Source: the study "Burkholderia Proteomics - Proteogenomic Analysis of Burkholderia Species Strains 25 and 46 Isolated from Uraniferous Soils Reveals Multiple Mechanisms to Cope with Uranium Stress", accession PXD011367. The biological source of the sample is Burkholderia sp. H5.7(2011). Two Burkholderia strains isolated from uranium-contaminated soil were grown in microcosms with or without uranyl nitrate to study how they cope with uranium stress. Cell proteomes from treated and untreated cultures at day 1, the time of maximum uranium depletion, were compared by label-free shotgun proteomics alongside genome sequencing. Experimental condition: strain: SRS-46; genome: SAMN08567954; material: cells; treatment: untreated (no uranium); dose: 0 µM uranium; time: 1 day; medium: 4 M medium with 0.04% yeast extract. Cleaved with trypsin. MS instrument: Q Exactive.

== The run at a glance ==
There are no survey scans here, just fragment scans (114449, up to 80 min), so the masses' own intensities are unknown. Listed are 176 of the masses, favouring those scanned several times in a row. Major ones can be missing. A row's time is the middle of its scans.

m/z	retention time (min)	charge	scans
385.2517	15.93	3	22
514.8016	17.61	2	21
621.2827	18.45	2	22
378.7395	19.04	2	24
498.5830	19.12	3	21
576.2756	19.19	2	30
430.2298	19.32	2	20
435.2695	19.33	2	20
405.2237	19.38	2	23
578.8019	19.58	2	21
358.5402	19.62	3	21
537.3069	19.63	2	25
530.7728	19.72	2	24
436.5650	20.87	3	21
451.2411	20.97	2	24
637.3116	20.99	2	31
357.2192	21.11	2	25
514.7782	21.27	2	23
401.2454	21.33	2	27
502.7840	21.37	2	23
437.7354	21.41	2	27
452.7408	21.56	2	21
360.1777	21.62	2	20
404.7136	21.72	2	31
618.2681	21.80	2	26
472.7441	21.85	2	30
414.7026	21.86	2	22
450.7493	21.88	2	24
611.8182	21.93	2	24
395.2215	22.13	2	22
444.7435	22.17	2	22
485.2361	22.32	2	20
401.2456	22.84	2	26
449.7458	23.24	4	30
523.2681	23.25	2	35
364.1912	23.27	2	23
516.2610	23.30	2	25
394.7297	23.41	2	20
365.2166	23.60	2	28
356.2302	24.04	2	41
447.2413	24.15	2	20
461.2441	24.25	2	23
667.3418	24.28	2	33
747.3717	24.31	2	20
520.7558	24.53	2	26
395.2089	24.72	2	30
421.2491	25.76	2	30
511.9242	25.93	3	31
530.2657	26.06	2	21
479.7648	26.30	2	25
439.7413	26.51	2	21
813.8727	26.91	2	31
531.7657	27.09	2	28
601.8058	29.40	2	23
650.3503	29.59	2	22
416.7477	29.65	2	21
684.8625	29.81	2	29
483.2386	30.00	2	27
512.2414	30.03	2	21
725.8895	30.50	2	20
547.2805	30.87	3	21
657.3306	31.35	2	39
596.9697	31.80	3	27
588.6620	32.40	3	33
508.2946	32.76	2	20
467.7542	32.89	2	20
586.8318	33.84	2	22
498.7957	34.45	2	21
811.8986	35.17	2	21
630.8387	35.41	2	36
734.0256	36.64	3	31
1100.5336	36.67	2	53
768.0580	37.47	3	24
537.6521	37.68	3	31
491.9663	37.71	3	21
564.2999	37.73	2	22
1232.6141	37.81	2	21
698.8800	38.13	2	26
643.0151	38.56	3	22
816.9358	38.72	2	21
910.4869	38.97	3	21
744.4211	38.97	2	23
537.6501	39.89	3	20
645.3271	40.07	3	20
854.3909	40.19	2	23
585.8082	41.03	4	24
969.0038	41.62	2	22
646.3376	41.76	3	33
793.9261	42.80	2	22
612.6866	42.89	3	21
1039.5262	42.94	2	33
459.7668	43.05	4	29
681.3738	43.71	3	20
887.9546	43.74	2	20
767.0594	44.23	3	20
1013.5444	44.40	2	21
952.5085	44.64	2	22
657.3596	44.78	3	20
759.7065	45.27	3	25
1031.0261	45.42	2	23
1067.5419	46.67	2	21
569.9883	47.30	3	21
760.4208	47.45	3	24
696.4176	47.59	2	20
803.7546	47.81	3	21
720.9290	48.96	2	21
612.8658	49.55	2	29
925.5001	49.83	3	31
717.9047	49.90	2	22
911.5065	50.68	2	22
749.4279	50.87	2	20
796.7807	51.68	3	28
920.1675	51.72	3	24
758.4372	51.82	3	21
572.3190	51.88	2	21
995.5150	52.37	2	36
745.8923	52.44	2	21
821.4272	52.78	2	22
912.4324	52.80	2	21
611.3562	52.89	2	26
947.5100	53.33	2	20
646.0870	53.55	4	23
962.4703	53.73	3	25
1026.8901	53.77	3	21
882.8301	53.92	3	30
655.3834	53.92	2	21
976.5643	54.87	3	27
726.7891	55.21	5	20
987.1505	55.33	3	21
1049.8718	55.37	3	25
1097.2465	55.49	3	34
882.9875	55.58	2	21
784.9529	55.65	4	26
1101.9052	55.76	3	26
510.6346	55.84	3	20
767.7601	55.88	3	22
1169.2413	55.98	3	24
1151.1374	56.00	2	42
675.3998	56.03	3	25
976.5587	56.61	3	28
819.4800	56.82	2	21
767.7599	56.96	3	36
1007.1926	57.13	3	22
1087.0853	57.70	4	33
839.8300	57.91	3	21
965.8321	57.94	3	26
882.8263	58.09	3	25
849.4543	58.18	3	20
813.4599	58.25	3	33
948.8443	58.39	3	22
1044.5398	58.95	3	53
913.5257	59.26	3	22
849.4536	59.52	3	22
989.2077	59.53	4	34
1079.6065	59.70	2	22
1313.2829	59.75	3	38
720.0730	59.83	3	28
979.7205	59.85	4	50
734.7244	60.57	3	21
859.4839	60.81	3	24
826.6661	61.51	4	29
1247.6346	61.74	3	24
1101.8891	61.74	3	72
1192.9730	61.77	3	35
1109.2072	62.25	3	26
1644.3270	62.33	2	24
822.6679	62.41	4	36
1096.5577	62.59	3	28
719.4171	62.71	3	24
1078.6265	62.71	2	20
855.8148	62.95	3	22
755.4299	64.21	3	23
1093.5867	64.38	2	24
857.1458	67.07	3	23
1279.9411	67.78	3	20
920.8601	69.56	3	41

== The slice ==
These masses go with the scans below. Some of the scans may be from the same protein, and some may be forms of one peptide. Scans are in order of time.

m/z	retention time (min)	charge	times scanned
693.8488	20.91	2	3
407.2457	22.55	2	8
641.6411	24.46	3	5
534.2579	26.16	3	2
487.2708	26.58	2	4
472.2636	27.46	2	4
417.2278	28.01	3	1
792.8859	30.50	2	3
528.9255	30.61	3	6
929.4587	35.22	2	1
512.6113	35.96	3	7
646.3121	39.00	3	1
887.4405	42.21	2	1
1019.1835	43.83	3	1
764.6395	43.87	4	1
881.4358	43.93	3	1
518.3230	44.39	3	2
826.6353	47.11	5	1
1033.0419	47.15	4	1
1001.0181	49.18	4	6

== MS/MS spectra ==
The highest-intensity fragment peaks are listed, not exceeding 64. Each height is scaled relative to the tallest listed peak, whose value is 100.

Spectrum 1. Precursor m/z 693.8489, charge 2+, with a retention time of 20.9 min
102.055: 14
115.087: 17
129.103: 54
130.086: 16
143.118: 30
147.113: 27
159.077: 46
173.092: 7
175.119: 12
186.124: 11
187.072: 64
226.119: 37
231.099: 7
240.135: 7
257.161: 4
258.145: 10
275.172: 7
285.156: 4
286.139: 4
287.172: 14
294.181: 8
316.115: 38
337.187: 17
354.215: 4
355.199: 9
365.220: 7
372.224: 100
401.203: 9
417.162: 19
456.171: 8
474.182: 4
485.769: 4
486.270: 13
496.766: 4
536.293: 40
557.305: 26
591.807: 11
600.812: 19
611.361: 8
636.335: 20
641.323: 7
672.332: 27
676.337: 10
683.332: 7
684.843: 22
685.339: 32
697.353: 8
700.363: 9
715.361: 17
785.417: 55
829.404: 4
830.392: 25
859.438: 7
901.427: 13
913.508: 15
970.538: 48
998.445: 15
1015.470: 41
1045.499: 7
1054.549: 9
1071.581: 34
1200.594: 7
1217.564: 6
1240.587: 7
Sequence: DAETGKLDANPQK
Posterior probability: 99%
Assignments:
- 102.06: immonium E
- 129.10: y1-H2O+
- 130.09: y1-NH3+
- 147.11: y1+
- 159.08: a2+
- 186.12: int(GK)
- 187.07: b2+
- 226.12: int(PQ)
- 231.10: int(ET)
- 257.16: y2-H2O+
- 258.15: y2-NH3+
- 275.17: y2+
- 287.17: int(TGK)
- 316.12: b3+
- 354.22: y3-H2O+
- 355.20: y3-NH3+
- 372.22: y3+
- 417.16: b4+
- 456.17: b5-H2O+
- 474.18: b5+
- 485.77: y9++
- 486.27: y4+
- 536.29: y10++
- 557.31: y5+
- 591.81: y11-H2O++
- 600.81: y11++
- 636.34: y12++
- 672.33: y6+
- 684.84: precursor-H2O++
- 685.34: precursor-NH3++
- 697.35: b7-H2O+
- 715.36: b7+
- 785.42: y7+
- 830.39: b8+
- 901.43: b9+
- 913.51: y8+
- 970.54: y9+
- 998.45: b10-NH3+
- 1015.47: b10+
- 1054.55: y10-NH3+
- 1071.58: y10+
- 1240.59: b12+

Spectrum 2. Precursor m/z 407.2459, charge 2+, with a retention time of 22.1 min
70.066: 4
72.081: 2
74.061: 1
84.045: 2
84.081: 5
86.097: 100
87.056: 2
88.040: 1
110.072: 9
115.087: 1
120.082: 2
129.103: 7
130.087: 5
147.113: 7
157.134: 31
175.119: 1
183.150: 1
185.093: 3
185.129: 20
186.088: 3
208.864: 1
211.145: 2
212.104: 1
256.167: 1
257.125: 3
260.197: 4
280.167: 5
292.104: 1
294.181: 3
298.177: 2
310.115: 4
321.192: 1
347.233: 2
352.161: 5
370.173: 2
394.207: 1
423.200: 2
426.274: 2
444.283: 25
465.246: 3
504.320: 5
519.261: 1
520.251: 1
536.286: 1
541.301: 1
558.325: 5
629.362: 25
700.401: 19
Sequence: no confident match

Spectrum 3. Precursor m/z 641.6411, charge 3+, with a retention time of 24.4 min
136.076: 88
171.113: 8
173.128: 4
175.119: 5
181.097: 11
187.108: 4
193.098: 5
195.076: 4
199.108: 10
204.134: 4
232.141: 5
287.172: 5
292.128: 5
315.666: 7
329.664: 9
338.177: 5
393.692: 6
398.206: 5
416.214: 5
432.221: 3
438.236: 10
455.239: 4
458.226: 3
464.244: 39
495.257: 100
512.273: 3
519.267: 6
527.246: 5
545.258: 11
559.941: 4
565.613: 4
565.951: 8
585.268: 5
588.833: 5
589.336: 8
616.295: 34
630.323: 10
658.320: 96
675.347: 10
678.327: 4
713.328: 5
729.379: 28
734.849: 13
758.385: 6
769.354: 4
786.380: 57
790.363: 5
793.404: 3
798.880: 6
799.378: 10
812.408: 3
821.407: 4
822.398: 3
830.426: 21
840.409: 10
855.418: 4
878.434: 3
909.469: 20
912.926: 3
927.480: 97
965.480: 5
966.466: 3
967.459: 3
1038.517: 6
Sequence: GRQDGAHVHSTVFSPDGR
Posterior probability: 90%
Assignments:
- 175.12: y1+
- 232.14: y2+
- 585.27: b6+
- 678.33: y6+
- 821.41: b8+
- 855.42: y16++
- 878.43: y8+
- 965.48: y9+

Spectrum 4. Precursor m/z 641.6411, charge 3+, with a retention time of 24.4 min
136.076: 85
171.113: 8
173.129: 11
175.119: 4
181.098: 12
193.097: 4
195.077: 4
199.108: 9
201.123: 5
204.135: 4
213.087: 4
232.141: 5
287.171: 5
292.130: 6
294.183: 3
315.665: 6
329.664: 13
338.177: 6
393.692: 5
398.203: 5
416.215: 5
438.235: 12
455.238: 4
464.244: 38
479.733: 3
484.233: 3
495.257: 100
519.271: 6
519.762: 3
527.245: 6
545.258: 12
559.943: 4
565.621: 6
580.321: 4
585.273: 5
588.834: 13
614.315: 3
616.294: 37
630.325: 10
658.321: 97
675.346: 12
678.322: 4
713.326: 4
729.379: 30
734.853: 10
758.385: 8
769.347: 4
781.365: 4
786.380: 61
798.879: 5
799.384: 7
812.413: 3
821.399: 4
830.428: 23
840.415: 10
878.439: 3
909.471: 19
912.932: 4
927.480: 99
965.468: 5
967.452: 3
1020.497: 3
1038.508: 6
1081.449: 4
Same precursor as scan 3 and at about the same time. Shared peaks include that scan's b6+, b8+, y1+, y2+, y6+, y8+ and y9+.
Sequence: GRQDGAHVHSTVFSPDGR
Posterior probability: 90%
Assignments:
- 175.12: y1+
- 232.14: y2+
- 479.73: b9++
- 585.27: b6+
- 678.32: y6+
- 821.40: b8+
- 878.44: y8+
- 965.47: y9+

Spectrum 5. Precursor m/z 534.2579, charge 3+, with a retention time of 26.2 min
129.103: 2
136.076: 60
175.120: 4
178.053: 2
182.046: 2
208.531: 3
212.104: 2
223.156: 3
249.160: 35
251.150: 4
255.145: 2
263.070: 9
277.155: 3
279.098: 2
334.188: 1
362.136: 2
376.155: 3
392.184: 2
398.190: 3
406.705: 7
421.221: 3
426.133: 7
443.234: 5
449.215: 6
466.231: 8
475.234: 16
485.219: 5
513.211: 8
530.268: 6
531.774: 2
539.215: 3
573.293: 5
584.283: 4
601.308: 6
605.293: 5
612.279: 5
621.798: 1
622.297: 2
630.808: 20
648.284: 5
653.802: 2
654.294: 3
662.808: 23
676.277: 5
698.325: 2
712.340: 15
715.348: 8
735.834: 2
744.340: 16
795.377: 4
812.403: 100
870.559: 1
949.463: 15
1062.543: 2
Sequence: unassigned

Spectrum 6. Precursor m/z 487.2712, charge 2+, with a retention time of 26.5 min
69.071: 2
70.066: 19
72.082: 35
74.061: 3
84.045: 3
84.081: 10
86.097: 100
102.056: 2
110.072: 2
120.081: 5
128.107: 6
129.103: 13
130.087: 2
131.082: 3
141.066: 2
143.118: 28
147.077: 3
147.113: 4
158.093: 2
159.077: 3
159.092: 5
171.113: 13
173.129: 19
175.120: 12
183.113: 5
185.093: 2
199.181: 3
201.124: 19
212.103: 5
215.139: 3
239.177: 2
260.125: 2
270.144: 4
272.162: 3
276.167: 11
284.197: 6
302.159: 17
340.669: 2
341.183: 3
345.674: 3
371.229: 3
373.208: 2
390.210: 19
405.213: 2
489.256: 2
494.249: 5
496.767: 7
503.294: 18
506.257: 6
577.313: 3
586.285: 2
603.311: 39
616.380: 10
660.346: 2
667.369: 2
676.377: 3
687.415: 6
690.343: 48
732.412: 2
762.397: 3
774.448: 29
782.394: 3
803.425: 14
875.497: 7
Sequence: no reliable match

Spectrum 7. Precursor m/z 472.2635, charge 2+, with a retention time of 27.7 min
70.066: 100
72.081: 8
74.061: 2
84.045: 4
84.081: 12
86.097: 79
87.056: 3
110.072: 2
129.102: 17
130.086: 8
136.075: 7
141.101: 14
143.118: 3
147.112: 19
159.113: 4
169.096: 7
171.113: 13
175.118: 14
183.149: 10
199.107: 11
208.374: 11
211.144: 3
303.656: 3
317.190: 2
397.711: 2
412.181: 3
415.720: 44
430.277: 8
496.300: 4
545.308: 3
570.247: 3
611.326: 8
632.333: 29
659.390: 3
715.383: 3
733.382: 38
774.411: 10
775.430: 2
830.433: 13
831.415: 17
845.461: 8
Sequence: LPTSDLAAR
Posterior probability: 99%
Assignments:
- 70.07: immonium P
- 74.06: immonium T
- 86.10: immonium L/I
- 171.11: int(PT-CO)
- 175.12: y1+
- 183.15: a2+
- 199.11: int(PT)
- 211.14: b2+
- 317.19: y3+
- 415.72: y8++
- 430.28: y4+
- 632.33: y6+
- 733.38: y7+
- 830.43: y8+

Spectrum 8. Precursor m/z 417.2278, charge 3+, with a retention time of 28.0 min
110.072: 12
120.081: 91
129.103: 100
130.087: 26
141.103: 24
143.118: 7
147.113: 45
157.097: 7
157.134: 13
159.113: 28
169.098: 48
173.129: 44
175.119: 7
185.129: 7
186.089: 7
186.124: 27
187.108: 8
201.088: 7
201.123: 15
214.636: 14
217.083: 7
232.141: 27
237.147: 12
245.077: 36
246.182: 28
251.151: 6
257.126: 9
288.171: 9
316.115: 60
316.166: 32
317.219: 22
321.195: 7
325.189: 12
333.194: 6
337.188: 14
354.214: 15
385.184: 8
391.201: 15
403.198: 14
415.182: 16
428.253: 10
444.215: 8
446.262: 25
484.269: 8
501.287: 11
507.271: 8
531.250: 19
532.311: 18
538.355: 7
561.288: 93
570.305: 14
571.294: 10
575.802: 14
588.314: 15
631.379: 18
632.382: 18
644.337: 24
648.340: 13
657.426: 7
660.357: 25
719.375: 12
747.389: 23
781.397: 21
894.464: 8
Sequence: VGGAAIHLSPDGR
Posterior probability: 65%
Close rivals: VGGAALHLSPDGR 30%
The sequence fits with Ile and with Leu.
Assignments, taking the likeliest candidate:
- 110.07: immonium H
- 129.10: a2+
- 157.10: b2+
- 175.12: y1+
- 186.09: int(GGA)
- 186.12: a3+
- 232.14: y2+
- 257.13: y5-H2O++
- 391.20: y7++
- 444.22: y4+
- 531.25: y5+
- 575.80: y12++
- 644.34: y6+
- 781.40: y7+
Probable co-eluting peptide: GKPAFSVDEAVK (3+, m/z 416.56): y1+ 147.11, y2+ 246.18, y3+ 317.22, b4+ 354.21, y4+ 446.26, y5+ 561.29, b6+ 588.31, y6+ 660.36, y7+ 747.39

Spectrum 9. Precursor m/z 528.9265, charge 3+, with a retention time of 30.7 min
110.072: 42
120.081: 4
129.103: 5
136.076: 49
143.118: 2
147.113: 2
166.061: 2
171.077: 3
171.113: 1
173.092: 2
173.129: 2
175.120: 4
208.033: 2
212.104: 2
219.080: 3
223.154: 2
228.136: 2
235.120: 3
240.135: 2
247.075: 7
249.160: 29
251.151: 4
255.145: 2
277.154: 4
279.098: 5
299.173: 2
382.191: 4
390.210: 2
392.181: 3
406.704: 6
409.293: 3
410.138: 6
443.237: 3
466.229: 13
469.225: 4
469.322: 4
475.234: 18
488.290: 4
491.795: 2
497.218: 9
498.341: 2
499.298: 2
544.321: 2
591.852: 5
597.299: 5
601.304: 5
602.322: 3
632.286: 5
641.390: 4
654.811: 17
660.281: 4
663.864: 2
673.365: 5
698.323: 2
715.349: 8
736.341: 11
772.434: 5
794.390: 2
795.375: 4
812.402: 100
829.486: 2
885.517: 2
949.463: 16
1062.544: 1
Sequence: no peptide assigned

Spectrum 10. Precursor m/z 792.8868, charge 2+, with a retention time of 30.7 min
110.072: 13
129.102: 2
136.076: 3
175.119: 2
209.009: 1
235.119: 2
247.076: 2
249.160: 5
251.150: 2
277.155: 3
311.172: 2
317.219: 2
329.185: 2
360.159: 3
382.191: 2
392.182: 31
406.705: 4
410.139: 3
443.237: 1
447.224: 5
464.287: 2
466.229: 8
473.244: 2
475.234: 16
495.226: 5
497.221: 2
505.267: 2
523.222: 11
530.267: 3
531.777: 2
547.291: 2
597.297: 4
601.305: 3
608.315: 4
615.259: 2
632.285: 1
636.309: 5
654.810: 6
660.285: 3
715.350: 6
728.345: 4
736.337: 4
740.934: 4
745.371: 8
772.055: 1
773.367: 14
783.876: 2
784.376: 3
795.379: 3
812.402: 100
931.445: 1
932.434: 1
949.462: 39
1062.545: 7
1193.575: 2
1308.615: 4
Sequence: no reliable match

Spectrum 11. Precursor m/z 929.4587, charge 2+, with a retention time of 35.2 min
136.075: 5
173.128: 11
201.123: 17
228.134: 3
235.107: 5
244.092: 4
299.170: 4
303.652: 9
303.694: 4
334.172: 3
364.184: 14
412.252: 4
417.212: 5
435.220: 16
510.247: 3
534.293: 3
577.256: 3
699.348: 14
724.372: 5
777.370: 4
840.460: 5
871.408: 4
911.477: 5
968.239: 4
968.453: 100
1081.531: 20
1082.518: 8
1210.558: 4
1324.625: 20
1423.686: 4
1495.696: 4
Sequence: TVYAVNELPGDNGPAGQR
Posterior probability: 99%
Assignments:
- 136.08: immonium Y
- 173.13: a2+
- 201.12: b2+
- 235.11: int(YA)
- 244.09: int(NE)
- 334.17: int(VYA)
- 364.18: b3+
- 417.21: b4-H2O+
- 435.22: b4+
- 534.29: b5+
- 699.35: y7+
- 777.37: b7+
- 871.41: y9+
- 968.45: y10+
- 1081.53: y11+
- 1210.56: y12+
- 1324.63: y13+
- 1423.69: y14+

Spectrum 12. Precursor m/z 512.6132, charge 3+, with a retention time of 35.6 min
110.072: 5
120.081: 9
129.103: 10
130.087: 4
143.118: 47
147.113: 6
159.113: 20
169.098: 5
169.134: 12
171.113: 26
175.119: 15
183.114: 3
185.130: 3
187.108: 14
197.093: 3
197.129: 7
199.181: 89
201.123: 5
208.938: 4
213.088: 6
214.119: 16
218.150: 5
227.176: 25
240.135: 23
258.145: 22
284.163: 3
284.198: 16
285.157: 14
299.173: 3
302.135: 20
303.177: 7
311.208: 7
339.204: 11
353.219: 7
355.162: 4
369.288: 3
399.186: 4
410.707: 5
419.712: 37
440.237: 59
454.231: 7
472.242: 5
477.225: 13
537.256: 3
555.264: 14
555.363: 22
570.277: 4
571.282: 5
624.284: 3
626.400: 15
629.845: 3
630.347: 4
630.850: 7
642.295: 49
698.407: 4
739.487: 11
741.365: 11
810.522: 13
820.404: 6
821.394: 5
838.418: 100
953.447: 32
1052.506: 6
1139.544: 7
Sequence: IIGLSVDPVSDHQR
Posterior probability: 99%
Assignments:
- 110.07: immonium H
- 143.12: int(IG-CO)
- 159.11: int(SV-CO)
- 169.10: int(SV-H2O)
- 169.13: int(PV-CO)
- 171.11: int(IG)
- 175.12: y1+
- 183.11: int(LS-H2O)
- 187.11: int(SV)
- 197.13: int(PV)
- 199.18: a2+
- 201.12: int(LS)
- 213.09: int(DP)
- 227.18: b2+
- 240.14: int(GLS-H2O)
- 258.15: int(GLS)
- 284.16: int(PVS)
- 284.20: b3+
- 302.14: int(SVD)
- 303.18: y2+
- 399.19: int(SVDP)
- 410.71: y7-H2O++
- 419.71: y7++
- 440.24: y3+
- 477.23: y8++
- 537.26: y4-H2O+
- 555.26: y4+
- 570.28: y10++
- 624.28: y5-H2O+
- 642.30: y5+
- 698.41: b7+
- 741.37: y6+
- 820.40: y7-H2O+
- 821.39: y7-NH3+
- 838.42: y7+
- 953.45: y8+
- 1052.51: y9+
- 1139.54: y10+

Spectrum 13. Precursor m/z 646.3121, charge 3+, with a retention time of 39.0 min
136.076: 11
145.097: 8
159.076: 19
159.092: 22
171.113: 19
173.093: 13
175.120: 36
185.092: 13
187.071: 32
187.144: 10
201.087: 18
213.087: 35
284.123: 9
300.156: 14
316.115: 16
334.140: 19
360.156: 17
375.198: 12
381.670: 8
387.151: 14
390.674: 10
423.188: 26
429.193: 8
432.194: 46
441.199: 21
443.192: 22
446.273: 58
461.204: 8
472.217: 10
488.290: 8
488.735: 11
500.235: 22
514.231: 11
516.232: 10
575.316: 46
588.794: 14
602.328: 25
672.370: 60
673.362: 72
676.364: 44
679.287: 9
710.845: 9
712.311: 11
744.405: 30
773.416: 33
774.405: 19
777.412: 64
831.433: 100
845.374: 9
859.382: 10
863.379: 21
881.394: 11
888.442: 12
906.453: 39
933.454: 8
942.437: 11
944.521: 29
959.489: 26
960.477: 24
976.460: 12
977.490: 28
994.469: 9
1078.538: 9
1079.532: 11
Sequence: LGEEAPDFTAETTEGTIR
Posterior probability: 99%
Assignments:
- 171.11: b2+
- 175.12: y1+
- 284.12: int(APD)
- 300.16: b3+
- 316.12: int(GEE)
- 360.16: int(PDF)
- 387.15: int(GEEA)
- 429.19: b4+
- 446.27: y4+
- 461.20: int(PDFT)
- 500.24: b5+
- 575.32: y5+
- 676.36: y6+
- 712.31: b7+
- 777.41: y7+
- 859.38: b8+
- 888.44: y8-H2O+
- 906.45: y8+
- 959.49: y9-H2O+
- 977.49: y9+
- 1078.54: y10+
- 1079.53: y10+ isotope

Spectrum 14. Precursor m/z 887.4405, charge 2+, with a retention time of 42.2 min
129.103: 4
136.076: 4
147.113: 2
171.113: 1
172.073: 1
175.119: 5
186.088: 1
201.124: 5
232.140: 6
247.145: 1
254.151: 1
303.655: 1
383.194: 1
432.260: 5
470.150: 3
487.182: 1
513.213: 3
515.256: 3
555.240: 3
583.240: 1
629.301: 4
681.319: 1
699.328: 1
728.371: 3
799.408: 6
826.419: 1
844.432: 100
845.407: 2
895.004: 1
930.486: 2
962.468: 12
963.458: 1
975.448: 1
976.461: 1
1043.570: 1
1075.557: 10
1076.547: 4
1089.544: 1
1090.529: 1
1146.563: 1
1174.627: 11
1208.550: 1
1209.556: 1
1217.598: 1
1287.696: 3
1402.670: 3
Sequence: GDANEIVIYAVNPADGR
Posterior probability: 99%
Assignments:
- 136.08: immonium Y
- 175.12: y1+
- 232.14: y2+
- 470.15: b5-NH3+
- 487.18: b5+
- 515.26: y5+
- 583.24: b6-NH3+
- 629.30: y6+
- 681.32: b7-H2O+
- 699.33: b7+
- 728.37: y7+
- 799.41: y8+
- 962.47: y9+
- 1075.56: y10+
- 1174.63: y11+
- 1287.70: y12+

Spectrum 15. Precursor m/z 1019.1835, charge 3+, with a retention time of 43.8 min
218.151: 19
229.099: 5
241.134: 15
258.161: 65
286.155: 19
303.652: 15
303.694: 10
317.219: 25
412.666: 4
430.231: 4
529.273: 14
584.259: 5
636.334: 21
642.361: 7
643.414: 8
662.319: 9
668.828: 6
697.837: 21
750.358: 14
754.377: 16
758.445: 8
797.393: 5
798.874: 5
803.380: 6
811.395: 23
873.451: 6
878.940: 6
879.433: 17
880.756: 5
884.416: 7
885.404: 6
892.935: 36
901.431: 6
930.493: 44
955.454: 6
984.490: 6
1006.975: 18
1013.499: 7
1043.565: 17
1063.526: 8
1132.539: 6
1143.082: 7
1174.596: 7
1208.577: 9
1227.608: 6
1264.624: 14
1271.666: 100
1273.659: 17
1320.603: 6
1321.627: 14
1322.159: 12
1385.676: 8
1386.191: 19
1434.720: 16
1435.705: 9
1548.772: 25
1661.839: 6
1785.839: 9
Sequence: WVKDIEETQGHAINYPMIGDDNLVVAK
Posterior probability: 99%
Assignments:
- 218.15: y2+
- 229.10: int(PM)
- 258.16: a2+
- 286.16: b2+
- 317.22: y3+
- 529.27: b4+
- 636.33: y12++
- 642.36: b5+
- 643.41: y6+
- 662.32: b11++
- 697.84: b12++
- 754.38: b13++
- 758.45: y7+
- 811.40: b14++
- 873.45: y8+
- 884.42: b15-NH3++
- 892.94: b15++
- 930.49: y9+
- 1006.98: b17++
- 1013.50: precursor-NH3+++
- 1043.57: y10+
- 1063.53: b18++
- 1143.08: y21++
- 1174.60: y11+
- 1271.67: y12+
- 1320.60: b23++
- 1321.63: y24++
- 1385.68: y25++
- 1434.72: y13+
- 1548.77: y14+
- 1661.84: y15+

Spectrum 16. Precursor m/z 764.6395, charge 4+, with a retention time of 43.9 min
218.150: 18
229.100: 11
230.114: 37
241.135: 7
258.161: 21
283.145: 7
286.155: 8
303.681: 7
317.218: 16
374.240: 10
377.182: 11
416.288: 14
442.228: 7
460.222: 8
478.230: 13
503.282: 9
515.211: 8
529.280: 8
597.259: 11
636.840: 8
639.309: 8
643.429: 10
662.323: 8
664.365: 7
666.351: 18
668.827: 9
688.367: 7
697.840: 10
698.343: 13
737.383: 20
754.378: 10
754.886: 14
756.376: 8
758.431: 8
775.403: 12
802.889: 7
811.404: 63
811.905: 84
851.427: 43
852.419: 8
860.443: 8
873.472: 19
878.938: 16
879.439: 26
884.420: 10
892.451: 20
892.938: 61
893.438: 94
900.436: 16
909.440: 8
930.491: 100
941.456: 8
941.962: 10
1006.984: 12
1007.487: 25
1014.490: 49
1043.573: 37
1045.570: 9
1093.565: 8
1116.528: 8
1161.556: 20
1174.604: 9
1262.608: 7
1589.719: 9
Same neutral mass as scan 15, in a different charge state and at about the same time. Shared peaks include scan 15's b15++, b17++, y2+, y3+, y7+, y9+, y10+ and y11+.
Sequence: WVKDIEETQGHAINYPMIGDDNLVVAK
Posterior probability: 99%
Assignments:
- 218.15: y2+
- 258.16: a2+
- 286.16: b2+
- 317.22: y3+
- 416.29: y4+
- 442.23: int(DNLV)
- 529.28: b4+
- 662.32: b11++
- 697.84: b12++
- 698.34: b12++ isotope
- 754.38: b13++
- 754.89: b13++ isotope
- 758.43: y7+
- 802.89: b14-NH3++
- 811.40: b14++
- 811.91: b14++ isotope
- 873.47: y8+
- 884.42: b15-NH3++
- 892.94: b15++
- 893.44: b15++ isotope
- 900.44: b7+
- 930.49: y9+
- 941.46: b16++
- 941.96: b16++ isotope
- 1006.98: b17++
- 1007.49: b17++ isotope
- 1043.57: y10+
- 1174.60: y11+

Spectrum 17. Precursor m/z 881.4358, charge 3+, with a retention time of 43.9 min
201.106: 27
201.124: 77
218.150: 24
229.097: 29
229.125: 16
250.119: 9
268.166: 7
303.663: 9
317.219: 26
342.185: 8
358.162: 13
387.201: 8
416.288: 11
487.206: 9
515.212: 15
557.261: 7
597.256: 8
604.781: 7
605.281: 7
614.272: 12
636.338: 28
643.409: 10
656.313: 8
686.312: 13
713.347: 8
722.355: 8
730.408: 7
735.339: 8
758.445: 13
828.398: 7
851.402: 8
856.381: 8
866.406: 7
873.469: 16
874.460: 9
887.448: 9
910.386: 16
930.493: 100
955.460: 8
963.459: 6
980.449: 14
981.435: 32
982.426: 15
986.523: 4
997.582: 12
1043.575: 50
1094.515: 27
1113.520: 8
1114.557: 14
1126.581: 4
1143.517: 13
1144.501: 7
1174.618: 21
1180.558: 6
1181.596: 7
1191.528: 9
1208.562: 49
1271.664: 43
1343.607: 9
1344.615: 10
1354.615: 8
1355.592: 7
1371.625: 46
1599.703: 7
Compared with scan 15, the neutral mass is about 413.24 Da lighter. Recurring here: that scan's y6+, y7+, y8+, y9+, y10+, y11+, y12+ and y12++. Moved by the same mass, divided by the ion's charge: scan 15's b14++ to 604.78 (b11++ here), b15++ to 686.31 (b12++ here).
Sequence: DIEETQGHAINYPMIGDDNLVVAK
Posterior probability: 99%
Assignments:
- 201.12: a2+
- 218.15: y2+
- 317.22: y3+
- 342.19: int(PMI)
- 358.16: b3+
- 416.29: y4+
- 487.21: b4+
- 604.78: b11++
- 605.28: b11++ isotope
- 636.34: y12++
- 643.41: y6+
- 686.31: b12++
- 758.45: y7+
- 873.47: y8+
- 910.39: b8+
- 930.49: y9+
- 981.44: b9+
- 1043.58: y10+
- 1094.52: b10+
- 1174.62: y11+
- 1180.56: a11+
- 1191.53: b11-NH3+
- 1208.56: b11+
- 1271.66: y12+
- 1354.62: b12-NH3+
- 1371.63: b12+
- 1599.70: b14+

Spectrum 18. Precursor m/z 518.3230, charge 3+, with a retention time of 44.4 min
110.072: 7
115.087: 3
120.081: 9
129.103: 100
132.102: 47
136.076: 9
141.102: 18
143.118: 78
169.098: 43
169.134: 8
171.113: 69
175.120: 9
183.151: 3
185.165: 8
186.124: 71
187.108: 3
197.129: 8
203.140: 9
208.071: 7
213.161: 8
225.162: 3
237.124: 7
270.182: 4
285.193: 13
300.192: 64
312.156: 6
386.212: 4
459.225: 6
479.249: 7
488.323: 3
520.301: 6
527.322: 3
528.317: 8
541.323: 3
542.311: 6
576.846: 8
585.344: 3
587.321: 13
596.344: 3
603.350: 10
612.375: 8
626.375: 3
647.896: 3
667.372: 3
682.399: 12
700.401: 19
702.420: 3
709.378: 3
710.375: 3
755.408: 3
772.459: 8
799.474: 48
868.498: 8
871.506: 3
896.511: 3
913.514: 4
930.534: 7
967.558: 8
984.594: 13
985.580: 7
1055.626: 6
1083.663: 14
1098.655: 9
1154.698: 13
Sequence: VAVGKPVDFKLVPAL
Posterior probability: 99%
Assignments:
- 120.08: immonium F
- 132.10: y1+
- 143.12: a2+
- 171.11: b2+
- 203.14: y2+
- 270.18: b3+
- 285.19: int(VGK)
- 300.19: y3+
- 312.16: int(PVD)
- 459.23: int(PVDF)
- 488.32: int(FKLV)
- 541.32: y10-NH3++
- 587.32: int(PVDFK)
- 700.40: int(PVDFKL)
- 702.42: b14-H2O++
- 913.51: b9+
- 1098.66: y10+
- 1154.70: b11+

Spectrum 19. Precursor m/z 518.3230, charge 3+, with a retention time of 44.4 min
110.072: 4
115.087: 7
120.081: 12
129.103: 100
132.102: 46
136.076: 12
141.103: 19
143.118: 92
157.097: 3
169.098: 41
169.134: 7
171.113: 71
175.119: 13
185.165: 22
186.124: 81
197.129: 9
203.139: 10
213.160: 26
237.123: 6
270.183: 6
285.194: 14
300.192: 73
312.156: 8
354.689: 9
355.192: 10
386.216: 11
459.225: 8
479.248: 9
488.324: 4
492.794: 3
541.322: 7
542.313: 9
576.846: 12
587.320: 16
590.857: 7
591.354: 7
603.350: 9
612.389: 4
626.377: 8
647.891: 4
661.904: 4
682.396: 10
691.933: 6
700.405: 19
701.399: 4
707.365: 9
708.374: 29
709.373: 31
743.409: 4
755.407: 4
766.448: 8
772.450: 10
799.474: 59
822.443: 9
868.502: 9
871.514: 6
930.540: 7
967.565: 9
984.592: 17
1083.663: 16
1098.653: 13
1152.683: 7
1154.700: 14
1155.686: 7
The same precursor as scan 18 and at about the same time. Recurring here: scan 18's b2+, b3+, b11+, y1+, y2+, y3+ and y10+.
Sequence: VAVGKPVDFKLVPAL
Posterior probability: 99%
Assignments:
- 120.08: immonium F
- 132.10: y1+
- 143.12: a2+
- 171.11: b2+
- 203.14: y2+
- 270.18: b3+
- 285.19: int(VGK)
- 300.19: y3+
- 312.16: int(PVD)
- 459.23: int(PVDF)
- 488.32: int(FKLV)
- 492.79: y9-NH3++
- 541.32: y10-NH3++
- 587.32: int(PVDFK)
- 691.93: y13++
- 700.41: int(PVDFKL)
- 766.45: b8+
- 984.59: y9-NH3+
- 1098.65: y10+
- 1154.70: b11+

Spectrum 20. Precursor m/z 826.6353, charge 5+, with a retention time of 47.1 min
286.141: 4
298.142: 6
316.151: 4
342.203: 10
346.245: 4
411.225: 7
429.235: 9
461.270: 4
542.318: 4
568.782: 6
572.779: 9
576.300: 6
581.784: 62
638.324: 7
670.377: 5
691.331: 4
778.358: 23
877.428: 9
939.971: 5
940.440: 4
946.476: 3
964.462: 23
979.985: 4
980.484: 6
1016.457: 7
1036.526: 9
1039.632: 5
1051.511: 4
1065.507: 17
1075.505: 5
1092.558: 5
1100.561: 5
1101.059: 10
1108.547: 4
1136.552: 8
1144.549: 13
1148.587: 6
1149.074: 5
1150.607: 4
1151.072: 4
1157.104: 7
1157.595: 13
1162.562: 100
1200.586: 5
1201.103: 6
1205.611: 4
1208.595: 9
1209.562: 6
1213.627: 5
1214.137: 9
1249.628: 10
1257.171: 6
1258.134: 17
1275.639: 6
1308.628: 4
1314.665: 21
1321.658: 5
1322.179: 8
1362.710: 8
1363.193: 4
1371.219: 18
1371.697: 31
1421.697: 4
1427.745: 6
Sequence: LLDSLQLNAQHTVATPVNWRPGDDVIIPTSVSDDDAKK
Posterior probability: 90%
Assignments:
- 286.14: int(PTS)
- 298.14: int(LDS-H2O)
- 316.15: int(LDS)
- 342.20: b3+
- 346.25: y3+
- 411.23: b4-H2O+
- 429.24: b4+
- 461.27: y4+
- 542.32: b5+
- 572.78: y11-H2O++
- 576.30: y5+
- 581.78: y11++
- 638.32: y12++
- 670.38: b6+
- 691.33: y6+
- 778.36: y7+
- 877.43: y8+
- 964.46: y9+
- 1065.51: y10+
- 1144.55: y11-H2O+
- 1162.56: y11+
- 1205.61: y22-NH3++
- 1275.64: y12+
- 1321.66: b24++
- 1371.22: b25++
- 1371.70: y13-NH3+
- 1427.75: b26++

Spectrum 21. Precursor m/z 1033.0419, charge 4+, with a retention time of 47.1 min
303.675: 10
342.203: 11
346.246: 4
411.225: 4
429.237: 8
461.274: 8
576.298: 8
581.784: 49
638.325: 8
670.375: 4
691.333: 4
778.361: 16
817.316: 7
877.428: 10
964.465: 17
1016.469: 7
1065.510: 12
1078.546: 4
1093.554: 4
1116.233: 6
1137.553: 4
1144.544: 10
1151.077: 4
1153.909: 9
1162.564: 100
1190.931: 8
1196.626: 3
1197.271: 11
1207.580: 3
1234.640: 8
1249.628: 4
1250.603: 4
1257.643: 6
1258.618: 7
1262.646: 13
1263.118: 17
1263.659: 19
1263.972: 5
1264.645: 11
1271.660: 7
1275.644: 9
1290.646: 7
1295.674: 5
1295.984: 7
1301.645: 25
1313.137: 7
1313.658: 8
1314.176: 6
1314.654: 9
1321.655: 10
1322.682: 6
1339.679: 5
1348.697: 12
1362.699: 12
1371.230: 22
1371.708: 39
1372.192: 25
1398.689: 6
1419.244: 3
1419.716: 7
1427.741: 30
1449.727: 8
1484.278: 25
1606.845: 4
Same neutral mass as scan 20, at another charge and at about the same time. Shared peaks include scan 20's y7+, y8+, y9+, y10+, y11+, y11++, y12+ and y12++.
Sequence: LLDSLQLNAQHTVATPVNWRPGDDVIIPTSVSDDDAKK
Posterior probability: 99%
Assignments:
- 342.20: b3+
- 346.25: y3+
- 411.23: b4-H2O+
- 429.24: b4+
- 461.27: y4+
- 576.30: y5+
- 581.78: y11++
- 638.33: y12++
- 670.38: b6+
- 691.33: y6+
- 778.36: y7+
- 877.43: y8+
- 964.47: y9+
- 1065.51: y10+
- 1116.23: y31+++
- 1144.54: y11-H2O+
- 1153.91: y32+++
- 1162.56: y11+
- 1196.63: y33+++
- 1257.64: y12-H2O+
- 1258.62: y12-NH3+
- 1262.65: y23++
- 1275.64: y12+
- 1301.65: y36+++
- 1313.14: y24++
- 1321.66: b24++
- 1339.68: y25-H2O++
- 1348.70: y25++
- 1362.70: b25-NH3++
- 1371.23: b25++
- 1371.71: y13-NH3+
- 1419.24: b26-NH3++
- 1427.74: b26++
- 1484.28: b27++

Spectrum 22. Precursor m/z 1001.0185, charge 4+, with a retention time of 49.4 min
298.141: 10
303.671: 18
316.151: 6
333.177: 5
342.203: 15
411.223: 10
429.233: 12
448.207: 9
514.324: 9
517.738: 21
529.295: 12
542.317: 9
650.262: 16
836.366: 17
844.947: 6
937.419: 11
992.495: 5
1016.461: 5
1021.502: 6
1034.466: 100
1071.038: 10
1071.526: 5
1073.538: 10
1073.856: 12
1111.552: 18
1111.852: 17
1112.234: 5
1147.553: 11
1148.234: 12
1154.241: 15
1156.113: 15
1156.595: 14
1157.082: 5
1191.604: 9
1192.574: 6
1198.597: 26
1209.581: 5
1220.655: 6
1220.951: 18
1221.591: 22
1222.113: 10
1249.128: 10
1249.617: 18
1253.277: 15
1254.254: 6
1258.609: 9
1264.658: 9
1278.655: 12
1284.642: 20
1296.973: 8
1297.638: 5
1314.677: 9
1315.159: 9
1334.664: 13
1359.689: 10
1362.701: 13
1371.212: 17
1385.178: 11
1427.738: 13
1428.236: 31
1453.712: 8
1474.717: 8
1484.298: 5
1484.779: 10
Against scan 21, this peptide measures about 128.09 Da lighter. Shared peaks include scan 21's b3+, b4+, b25++, b26++ and b27++. Shifted by that mass: scan 21's y4+ to 333.18 (y3+ here), y5+ to 448.21 (y4+ here), y7+ to 650.26 (y6+ here), y9+ to 836.37 (y8+ here), y10+ to 937.42 (y9+ here).
Sequence: LLDSLQLNAQHTVATPVNWRPGDDVIIPTSVSDDDAK
Posterior probability: 90%
Assignments:
- 316.15: y3-NH3+
- 333.18: y3+
- 342.20: b3+
- 411.22: b4-H2O+
- 429.23: b4+
- 448.21: y4+
- 514.32: a5+
- 517.74: y10++
- 542.32: b5+
- 650.26: y6+
- 836.37: y8+
- 937.42: y9+
- 1016.46: y10-H2O+
- 1034.47: y10+
- 1073.54: y30+++
- 1147.55: y11+
- 1191.60: y33+++
- 1198.60: y22++
- 1249.13: y23++
- 1284.64: y24++
- 1359.69: y13+
- 1362.70: b25-NH3++
- 1371.21: b25++
- 1427.74: b26++
- 1428.24: b26++ isotope
- 1474.72: y14+
- 1484.30: b27++

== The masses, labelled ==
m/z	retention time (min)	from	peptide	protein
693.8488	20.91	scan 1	DAETGKLDANPQK	3-carboxymuconate cyclase (A0A1B4L973)
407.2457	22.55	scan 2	unknown	-
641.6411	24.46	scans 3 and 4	GRQDGAHVHSTVFSPDGR	a variant or close relative of 3-carboxymuconate cyclase (A0A1B4L973)
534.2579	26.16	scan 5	unknown	-
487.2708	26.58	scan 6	unknown	-
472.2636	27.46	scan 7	LPTSDLAAR	acnD
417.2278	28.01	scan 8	VGGAAIHLSPDGR (I or L uncertain)	3-carboxymuconate cyclase (A0A1B4L973)
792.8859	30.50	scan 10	unknown	-
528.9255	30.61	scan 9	unknown	-
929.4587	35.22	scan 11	TVYAVNELPGDNGPAGQR	a variant or close relative of 3-carboxymuconate cyclase (A0A1B4L973)
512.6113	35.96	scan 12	IIGLSVDPVSDHQR	Peroxidase (A0A104RWS8)
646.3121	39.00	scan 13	LGEEAPDFTAETTEGTIR	Peroxidase (A0A104RWS8)
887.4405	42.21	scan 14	GDANEIVIYAVNPADGR	3-carboxymuconate cyclase (A0A1B4L973)
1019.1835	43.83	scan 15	WVKDIEETQGHAINYPMIGDDNLVVAK	Peroxidase (A0A104RWS8)
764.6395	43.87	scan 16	WVKDIEETQGHAINYPMIGDDNLVVAK	Peroxidase (A0A104RWS8)
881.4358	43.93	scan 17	DIEETQGHAINYPMIGDDNLVVAK	Peroxidase (A0A104RWS8)
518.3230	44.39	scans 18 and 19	VAVGKPVDFKLVPAL	3-carboxymuconate cyclase (A0A1B4L973)
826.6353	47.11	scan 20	LLDSLQLNAQHTVATPVNWRPGDDVIIPTSVSDDDAKK	Peroxidase (A0A104RWS8)
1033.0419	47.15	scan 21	LLDSLQLNAQHTVATPVNWRPGDDVIIPTSVSDDDAKK	Peroxidase (A0A104RWS8)
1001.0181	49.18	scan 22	LLDSLQLNAQHTVATPVNWRPGDDVIIPTSVSDDDAK	Peroxidase (A0A104RWS8)

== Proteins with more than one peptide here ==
- Scans 1, 3, 4, 8, 11, 14, 18 and 19: 6 peptides of 3-carboxymuconate cyclase (WJ35_00440, A0A1B4L973, Burkholderia ubonensis) or of its close relatives.
- Scans 12, 13, 15, 16, 17, 20, 21 and 22: 6 peptides of Peroxidase (BGV66_32510, A0A104RWS8, Burkholderia ubonensis). These scans cover residues 5-22, 66-106 and 160-197 of its 217 residues.